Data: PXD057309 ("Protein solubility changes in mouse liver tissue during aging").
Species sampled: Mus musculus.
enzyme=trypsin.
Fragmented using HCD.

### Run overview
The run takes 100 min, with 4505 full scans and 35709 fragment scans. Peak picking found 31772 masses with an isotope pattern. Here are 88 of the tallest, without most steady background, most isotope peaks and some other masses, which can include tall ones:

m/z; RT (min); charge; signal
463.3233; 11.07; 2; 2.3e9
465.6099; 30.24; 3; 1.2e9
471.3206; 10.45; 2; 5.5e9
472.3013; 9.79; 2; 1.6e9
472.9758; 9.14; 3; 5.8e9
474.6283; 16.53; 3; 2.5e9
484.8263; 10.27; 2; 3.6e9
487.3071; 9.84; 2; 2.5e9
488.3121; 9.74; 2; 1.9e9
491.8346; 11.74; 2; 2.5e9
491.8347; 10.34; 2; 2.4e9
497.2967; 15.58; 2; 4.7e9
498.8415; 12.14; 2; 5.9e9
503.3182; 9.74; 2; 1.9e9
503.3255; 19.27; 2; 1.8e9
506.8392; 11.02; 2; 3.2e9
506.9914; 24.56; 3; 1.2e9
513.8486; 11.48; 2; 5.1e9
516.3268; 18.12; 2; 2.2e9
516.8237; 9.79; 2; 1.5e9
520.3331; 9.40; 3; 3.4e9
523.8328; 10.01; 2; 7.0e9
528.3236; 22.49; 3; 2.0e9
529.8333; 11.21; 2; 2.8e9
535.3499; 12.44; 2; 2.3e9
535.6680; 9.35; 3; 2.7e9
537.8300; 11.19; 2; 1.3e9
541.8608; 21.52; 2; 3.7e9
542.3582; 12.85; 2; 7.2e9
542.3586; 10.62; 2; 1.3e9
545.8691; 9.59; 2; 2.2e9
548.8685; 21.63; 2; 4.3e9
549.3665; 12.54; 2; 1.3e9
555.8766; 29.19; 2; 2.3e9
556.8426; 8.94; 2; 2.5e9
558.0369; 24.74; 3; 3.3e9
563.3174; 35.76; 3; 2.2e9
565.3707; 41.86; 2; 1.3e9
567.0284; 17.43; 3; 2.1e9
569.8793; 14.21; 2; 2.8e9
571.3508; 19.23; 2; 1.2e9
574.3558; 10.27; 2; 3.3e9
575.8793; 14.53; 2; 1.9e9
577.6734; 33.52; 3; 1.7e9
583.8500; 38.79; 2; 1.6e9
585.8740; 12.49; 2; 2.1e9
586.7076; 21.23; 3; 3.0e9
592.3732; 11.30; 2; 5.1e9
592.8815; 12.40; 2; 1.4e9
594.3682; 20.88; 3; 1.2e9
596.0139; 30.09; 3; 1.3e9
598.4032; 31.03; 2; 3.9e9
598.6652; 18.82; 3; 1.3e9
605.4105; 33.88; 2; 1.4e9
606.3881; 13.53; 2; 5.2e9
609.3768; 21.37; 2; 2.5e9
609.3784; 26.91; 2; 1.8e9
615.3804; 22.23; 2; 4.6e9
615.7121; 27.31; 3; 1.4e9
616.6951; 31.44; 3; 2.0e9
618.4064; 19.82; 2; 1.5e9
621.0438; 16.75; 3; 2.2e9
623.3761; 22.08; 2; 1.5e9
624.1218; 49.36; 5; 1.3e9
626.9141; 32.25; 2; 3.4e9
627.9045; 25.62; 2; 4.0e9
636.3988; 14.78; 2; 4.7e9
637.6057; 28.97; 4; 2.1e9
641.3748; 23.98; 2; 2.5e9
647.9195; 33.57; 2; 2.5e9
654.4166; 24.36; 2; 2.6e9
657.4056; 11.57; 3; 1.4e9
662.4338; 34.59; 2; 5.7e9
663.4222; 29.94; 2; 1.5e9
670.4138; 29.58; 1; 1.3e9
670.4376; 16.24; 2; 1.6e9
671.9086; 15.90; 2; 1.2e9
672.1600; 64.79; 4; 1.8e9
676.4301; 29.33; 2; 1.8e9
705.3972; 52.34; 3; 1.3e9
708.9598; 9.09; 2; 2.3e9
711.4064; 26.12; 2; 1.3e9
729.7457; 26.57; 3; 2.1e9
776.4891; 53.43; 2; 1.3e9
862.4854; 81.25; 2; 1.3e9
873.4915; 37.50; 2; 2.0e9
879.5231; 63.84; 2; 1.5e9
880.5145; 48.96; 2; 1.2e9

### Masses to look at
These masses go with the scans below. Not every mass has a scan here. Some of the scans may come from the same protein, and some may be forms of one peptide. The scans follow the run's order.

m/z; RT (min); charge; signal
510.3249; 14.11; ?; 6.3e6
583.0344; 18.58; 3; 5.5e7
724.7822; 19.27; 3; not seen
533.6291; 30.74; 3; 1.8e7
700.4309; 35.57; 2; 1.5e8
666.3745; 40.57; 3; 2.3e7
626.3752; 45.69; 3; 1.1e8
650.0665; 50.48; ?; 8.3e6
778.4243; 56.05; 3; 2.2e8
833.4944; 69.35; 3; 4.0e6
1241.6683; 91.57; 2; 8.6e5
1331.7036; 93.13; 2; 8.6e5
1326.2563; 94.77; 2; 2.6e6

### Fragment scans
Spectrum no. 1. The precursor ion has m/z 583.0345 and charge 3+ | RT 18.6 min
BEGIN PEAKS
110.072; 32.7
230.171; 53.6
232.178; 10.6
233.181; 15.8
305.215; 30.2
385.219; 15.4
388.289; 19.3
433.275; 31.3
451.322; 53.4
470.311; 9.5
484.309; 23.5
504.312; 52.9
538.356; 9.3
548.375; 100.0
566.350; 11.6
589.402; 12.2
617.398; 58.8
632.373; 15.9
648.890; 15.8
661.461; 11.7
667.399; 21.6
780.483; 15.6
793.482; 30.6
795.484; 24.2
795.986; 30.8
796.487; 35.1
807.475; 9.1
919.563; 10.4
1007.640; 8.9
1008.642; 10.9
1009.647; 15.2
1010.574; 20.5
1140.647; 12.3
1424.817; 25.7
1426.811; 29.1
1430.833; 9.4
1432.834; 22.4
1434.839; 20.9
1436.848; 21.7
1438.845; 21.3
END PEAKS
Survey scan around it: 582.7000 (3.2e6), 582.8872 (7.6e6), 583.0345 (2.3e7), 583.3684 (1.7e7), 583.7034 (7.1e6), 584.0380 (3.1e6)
Explained peaks: y1 (451.322), y2 (566.350), y3 (667.399), y4 (780.483), y6 (1010.574), b3(2+) (484.309), b6(2+) (648.890), tag ion (305.215)
Leading candidate: (+304.21)-K(+304.21)TEITDK(+304.21)
Conf.: confident

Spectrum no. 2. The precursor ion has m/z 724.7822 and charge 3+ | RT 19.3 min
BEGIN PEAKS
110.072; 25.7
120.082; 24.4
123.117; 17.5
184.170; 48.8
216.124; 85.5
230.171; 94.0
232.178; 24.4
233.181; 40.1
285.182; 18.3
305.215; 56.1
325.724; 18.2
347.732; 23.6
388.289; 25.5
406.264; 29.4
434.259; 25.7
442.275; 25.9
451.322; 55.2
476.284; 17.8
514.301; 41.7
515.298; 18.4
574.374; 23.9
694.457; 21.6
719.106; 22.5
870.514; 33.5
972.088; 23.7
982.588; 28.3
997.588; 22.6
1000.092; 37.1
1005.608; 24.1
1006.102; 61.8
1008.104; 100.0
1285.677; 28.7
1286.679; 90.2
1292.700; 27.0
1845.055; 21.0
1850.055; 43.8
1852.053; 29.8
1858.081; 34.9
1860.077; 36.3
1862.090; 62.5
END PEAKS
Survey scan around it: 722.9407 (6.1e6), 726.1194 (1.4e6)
Explained peaks: y1 (451.322), y3 (694.457), y3(2+) (347.732), y5(2+) (476.284), b1 (434.259), a1 (406.264), parent-NH3(3+) (719.106), tag ion (305.215)
Leading candidate: (+304.21)-EILK(+304.21)EQESRK(+304.21)
Conf.: probable

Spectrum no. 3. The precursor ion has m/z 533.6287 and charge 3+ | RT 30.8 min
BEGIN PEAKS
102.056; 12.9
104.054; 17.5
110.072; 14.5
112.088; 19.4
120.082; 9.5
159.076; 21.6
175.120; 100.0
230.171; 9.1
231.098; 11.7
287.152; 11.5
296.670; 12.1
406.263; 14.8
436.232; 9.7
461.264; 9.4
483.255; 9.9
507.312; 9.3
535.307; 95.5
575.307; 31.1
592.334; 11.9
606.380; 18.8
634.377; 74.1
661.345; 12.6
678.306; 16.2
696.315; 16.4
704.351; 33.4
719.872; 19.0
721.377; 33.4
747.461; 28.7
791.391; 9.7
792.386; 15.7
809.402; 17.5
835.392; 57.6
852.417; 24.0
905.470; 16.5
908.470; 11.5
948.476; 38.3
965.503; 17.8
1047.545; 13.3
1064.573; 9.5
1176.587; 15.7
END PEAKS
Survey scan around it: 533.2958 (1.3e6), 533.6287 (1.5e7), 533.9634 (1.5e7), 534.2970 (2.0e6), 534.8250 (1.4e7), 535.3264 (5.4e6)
Explained peaks: y1 (175.120), y4 (592.334), y4(2+) (296.670), y5 (721.377), y6 (852.417), y7 (965.503), y7(2+) (483.255), y8 (1064.573), b1 (406.263), b2 (535.307), b3 (634.377), b4 (747.461), y3-NH3 (461.264), y4-NH3 (575.307), y5-NH3 (704.351), y6-NH3 (835.392), y7-NH3 (948.476), y8-NH3 (1047.545), y9-NH3 (1176.587), a2 (507.312), a3 (606.380), imm. E (102.056), imm. M (104.054), imm. R-NH3 (112.088), imm. F (120.082)
Leading candidate: (+304.21)-TEVLMENFRR
Conf.: confident

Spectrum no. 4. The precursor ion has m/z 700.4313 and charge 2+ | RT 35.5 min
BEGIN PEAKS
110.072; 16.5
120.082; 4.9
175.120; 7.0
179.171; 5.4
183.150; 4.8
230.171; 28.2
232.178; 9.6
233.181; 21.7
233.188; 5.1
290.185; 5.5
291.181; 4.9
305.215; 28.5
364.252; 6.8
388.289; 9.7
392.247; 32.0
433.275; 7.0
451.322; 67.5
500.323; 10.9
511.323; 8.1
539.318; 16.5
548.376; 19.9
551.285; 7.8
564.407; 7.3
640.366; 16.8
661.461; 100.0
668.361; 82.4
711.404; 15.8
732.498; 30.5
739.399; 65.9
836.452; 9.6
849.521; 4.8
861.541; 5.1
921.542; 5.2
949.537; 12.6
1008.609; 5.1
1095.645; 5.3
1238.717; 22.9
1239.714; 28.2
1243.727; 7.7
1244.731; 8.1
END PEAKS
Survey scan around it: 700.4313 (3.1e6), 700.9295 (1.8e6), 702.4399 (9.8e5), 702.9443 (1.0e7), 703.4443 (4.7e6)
Explained peaks: y1 (451.322), y2 (564.407), y3 (661.461), y4 (732.498), y5 (861.541), y6 (1008.609), b1 (392.247), b2 (539.318), b3 (668.361), b4 (739.399), b5 (836.452), b6 (949.537), a1 (364.252), a2 (511.323), a3 (640.366), a4 (711.404), a6 (921.542), imm. F (120.082), tag ion (305.215)
Leading candidate: (+304.21)-SFEAPIK(+304.21)
Conf.: confident

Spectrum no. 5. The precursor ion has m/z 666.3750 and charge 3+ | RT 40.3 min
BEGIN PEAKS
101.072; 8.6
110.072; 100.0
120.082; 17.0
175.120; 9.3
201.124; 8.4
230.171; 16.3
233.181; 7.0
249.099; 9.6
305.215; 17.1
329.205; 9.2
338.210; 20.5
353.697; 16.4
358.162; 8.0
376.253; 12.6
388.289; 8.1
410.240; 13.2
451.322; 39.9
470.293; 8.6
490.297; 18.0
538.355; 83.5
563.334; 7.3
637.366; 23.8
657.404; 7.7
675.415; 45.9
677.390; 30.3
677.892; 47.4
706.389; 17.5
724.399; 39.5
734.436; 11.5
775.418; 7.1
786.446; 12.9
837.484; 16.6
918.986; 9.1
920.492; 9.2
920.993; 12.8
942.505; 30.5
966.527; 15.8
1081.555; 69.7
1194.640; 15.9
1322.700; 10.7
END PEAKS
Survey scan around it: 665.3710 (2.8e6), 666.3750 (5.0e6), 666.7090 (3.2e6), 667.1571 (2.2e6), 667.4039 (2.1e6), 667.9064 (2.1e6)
Explained peaks: y1 (451.322), y2 (538.355), y3 (675.415), y3(2+) (338.210), b1 (376.253), b2 (490.297), b3 (637.366), b4 (724.399), b5 (837.484), b6 (966.527), b7 (1081.555), b8 (1194.640), b9 (1322.700), y3-H2O (657.404), y3-H2O(2+) (329.205), y4-NH3 (786.446), b4-H2O (706.389), int SL (201.124), int LED (358.162), imm. Q (101.072), imm. H (110.072), imm. F (120.082), tag ion (305.215)
Leading candidate: (+304.21)-ANFSLEDIQHSK(+304.21)
Conf.: confident

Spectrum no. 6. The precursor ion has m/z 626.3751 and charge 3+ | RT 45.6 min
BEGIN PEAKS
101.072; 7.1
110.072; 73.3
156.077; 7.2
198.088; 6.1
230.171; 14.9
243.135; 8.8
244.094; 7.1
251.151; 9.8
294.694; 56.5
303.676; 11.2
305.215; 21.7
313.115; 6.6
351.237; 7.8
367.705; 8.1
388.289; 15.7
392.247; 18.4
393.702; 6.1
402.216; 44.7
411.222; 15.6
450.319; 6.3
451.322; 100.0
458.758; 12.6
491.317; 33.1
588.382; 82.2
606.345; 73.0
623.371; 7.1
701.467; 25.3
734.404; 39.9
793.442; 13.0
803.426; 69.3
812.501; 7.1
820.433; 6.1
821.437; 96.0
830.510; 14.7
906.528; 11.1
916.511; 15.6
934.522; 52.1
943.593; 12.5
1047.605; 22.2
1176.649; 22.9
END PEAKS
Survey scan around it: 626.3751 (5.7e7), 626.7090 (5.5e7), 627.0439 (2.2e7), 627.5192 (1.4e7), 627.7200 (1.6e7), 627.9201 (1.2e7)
Explained peaks: y1 (451.322), y2 (588.382), y2(2+) (294.694), y3 (701.467), y3(2+) (351.237), y4 (830.510), y5 (943.593), b4 (934.522), b5 (1047.605), b6 (1176.649), y4-H2O (812.501), b4-H2O (916.511), b4-H2O(2+) (458.758), int LE (243.135), int LH (251.151), imm. H (110.072), tag ion (305.215)
Leading candidate: (+304.21)-RYYFLELHK(+304.21)
Conf.: likely
Lower-ranked matches: (+304.21)-RYYFELLHK(+304.21) [unlikely]
Two adjacent residues could be the other way round.

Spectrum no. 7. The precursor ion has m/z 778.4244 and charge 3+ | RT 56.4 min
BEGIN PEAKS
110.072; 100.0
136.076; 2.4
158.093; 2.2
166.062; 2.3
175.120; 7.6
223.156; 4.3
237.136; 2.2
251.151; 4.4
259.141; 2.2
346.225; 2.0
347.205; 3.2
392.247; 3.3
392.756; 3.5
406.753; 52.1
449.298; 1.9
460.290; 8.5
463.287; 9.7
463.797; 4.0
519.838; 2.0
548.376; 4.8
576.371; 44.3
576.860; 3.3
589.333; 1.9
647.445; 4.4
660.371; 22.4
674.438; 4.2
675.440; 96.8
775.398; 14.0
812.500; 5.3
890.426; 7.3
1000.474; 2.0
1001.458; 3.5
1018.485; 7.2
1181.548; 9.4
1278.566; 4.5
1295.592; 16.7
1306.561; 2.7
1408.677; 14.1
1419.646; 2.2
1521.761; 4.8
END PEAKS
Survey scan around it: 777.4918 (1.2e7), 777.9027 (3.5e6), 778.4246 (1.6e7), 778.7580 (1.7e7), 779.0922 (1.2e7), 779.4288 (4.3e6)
Explained peaks: y1 (175.120), y3 (347.205), y4 (460.290), y5 (589.333), y6 (660.371), y7 (775.398), y8 (890.426), y9 (1018.485), y10 (1181.548), y11 (1295.592), y12 (1408.677), y13 (1521.761), b1 (392.247), b2 (463.287), b3 (576.371), b4 (675.440), b5 (812.500), b5(2+) (406.753), b7(2+) (519.838), b8(2+) (576.860), y1-NH3 (158.093), y2-NH3 (259.141), y9-H2O (1000.474), y9-NH3 (1001.458), y11-NH3 (1278.566), a3 (548.376), a4 (647.445), int HL-CO (223.156), int VH (237.136), int HL (251.151), imm. H (110.072), imm. Y (136.076)
Leading candidate: (+304.21)-SAIVHLINYQDDAELATR
Conf.: confident

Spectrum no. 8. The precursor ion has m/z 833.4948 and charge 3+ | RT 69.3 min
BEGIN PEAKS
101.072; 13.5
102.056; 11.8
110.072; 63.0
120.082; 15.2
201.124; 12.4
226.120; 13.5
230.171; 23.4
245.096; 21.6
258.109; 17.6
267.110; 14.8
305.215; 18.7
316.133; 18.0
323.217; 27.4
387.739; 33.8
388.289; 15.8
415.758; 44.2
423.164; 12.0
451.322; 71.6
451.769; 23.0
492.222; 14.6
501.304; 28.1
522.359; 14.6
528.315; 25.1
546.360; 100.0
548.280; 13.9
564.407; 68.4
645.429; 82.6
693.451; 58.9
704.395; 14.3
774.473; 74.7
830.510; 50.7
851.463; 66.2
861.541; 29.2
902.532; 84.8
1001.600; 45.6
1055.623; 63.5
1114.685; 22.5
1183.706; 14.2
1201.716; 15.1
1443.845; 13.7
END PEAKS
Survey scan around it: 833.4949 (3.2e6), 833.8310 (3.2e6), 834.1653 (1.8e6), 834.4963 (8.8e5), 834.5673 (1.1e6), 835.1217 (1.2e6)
Explained peaks: y1 (451.322), y2 (564.407), y3 (693.451), y4 (830.510), y4(2+) (415.758), y6 (1055.623), y6(2+) (528.315), b2 (546.360), b3 (645.429), b3(2+) (323.217), b4 (774.473), b4(2+) (387.739), b5 (902.532), b5(2+) (451.769), b6 (1001.600), b6(2+) (501.304), b7 (1114.685), b8 (1201.716), b10 (1443.845), b8-H2O (1183.706), int LS (201.124), int PQ (226.120), int EQ (258.109), int HE (267.110), int EPQH (492.222), imm. Q (101.072), imm. E (102.056), imm. H (110.072), tag ion (305.215)
Leading candidate: (+42.01)-AK(+304.21)VEQVLSLEPQHELK(+304.21)
Conf.: confident

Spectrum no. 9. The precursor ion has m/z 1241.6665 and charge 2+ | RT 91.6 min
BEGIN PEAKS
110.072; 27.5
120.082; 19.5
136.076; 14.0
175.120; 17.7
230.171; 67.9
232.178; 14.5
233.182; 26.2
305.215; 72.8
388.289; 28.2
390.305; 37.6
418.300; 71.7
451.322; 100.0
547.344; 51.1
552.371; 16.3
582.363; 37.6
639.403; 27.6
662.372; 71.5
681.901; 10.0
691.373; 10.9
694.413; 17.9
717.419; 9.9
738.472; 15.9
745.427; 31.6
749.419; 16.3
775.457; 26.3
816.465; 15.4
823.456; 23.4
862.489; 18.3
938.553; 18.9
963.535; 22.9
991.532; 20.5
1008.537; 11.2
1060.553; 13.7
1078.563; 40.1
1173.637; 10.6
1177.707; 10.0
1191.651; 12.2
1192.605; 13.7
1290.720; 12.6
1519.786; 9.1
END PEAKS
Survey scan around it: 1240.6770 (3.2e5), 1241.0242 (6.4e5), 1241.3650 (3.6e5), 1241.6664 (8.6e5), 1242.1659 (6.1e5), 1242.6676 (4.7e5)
Explained peaks: y1 (451.322), y2 (582.363), y3 (745.427), y4 (816.465), y5 (963.535), y7 (1192.605), b1 (418.300), b2 (547.344), b3 (662.372), b4 (775.457), b5 (862.489), b6 (991.532), b7 (1078.563), b8 (1191.651), b9 (1290.720), b11 (1519.786), b7-H2O (1060.553), b8-H2O (1173.637), a1 (390.305), imm. F (120.082), imm. Y (136.076), tag ion (305.215)
Leading candidate: (+304.21)-LEDLSESIVNDFAYMK(+304.21)
Conf.: confident

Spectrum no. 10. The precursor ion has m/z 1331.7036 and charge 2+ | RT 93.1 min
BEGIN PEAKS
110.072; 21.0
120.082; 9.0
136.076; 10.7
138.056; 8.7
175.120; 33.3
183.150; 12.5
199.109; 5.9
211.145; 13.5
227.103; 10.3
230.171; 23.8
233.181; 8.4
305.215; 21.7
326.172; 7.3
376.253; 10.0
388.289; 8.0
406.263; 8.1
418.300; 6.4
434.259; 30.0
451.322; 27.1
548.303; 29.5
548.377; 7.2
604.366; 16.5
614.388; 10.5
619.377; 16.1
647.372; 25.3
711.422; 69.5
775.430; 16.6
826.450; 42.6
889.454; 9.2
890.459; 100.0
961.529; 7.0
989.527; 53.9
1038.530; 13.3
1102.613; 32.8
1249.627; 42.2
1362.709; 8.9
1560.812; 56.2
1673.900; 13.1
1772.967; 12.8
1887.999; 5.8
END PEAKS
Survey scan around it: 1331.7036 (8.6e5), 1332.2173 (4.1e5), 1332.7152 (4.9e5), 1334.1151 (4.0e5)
Explained peaks: y1 (175.120), y5 (711.422), y6 (826.450), y8 (1038.530), y10 (1249.627), y11 (1362.709), y13 (1560.812), y14 (1673.900), y15 (1772.967), y16 (1887.999), b1 (434.259), b2 (548.303), b3 (647.372), b4 (775.430), b5 (890.459), b6 (989.527), b7 (1102.613), a1 (406.263), a3 (619.377), a6 (961.529), int LP-CO (183.150), int PT (199.109), int LP (211.145), imm. F (120.082), imm. Y (136.076), tag ion (305.215)
Leading candidate: (+304.21)-ENVQDVLPTLPNPDDYFLLR
Conf.: probable

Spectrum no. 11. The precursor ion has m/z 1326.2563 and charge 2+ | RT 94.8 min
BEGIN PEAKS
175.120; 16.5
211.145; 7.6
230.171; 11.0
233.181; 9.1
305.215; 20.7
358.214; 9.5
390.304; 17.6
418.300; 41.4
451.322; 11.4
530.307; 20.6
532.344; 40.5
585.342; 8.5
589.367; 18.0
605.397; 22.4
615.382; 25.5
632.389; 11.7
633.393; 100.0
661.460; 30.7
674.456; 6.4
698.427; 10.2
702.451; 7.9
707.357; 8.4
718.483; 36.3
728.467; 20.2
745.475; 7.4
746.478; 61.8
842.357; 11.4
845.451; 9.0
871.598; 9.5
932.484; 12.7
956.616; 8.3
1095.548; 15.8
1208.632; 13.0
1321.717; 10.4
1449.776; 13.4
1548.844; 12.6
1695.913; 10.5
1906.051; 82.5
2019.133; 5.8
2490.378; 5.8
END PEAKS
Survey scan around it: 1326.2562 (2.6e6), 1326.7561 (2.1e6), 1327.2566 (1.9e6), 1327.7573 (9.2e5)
Explained peaks: y1 (175.120), y4 (530.307), y7 (845.451), y8 (932.484), y9 (1095.548), y10 (1208.632), y11 (1321.717), y12 (1449.776), y13 (1548.844), y14 (1695.913), y16 (1906.051), y17 (2019.133), b1 (418.300), b2 (532.344), b3 (633.393), b4 (746.478), b6 (956.616), b3-H2O (615.382), b4-H2O (728.467), a1 (390.304), a3 (605.397), a4 (718.483), int IP (211.145), int PLF (358.214), int PLFVQ (585.342), int PLFVQL (698.427), tag ion (305.215)
Leading candidate: (+304.21)-LNTIPLFVQLLYSSVENIQR
Conf.: probable

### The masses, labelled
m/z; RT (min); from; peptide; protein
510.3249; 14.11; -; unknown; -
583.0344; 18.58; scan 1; (+304.21)-K(+304.21)TEITDK(+304.21); Ruvbl1
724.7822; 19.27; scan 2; (+304.21)-EILK(+304.21)EQESRK(+304.21); Park7
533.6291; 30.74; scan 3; (+304.21)-TEVLMENFRR; Ruvbl1
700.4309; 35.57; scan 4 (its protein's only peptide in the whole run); (+304.21)-SFEAPIK(+304.21); Hm13 (rests on one peptide)
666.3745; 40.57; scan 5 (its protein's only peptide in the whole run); (+304.21)-ANFSLEDIQHSK(+304.21); Hsd17b7 (rests on one peptide)
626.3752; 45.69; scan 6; (+304.21)-RYYFLELHK(+304.21) (uncertain); -
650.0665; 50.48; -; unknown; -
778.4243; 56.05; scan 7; (+304.21)-SAIVHLINYQDDAELATR; Jup
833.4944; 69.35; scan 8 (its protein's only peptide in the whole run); (+42.01)-AK(+304.21)VEQVLSLEPQHELK(+304.21); Vapb (rests on one peptide)
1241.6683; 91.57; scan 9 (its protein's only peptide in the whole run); (+304.21)-LEDLSESIVNDFAYMK(+304.21); Tmed10 (rests on one peptide)
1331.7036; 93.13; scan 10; (+304.21)-ENVQDVLPTLPNPDDYFLLR; Sec14l2
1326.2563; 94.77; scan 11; (+304.21)-LNTIPLFVQLLYSSVENIQR; Jup

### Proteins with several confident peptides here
- Scans 1 and 3: 2 peptides of RuvB-like 1 (Ruvbl1, P60122). These scans cover residues 109-118 and 268-274 of its 456 residues.
- Scans 7 and 11: 2 peptides of Junction plakoglobin (Jup, Q02257). These scans cover residues 125-142 and 583-602 of its 745 residues.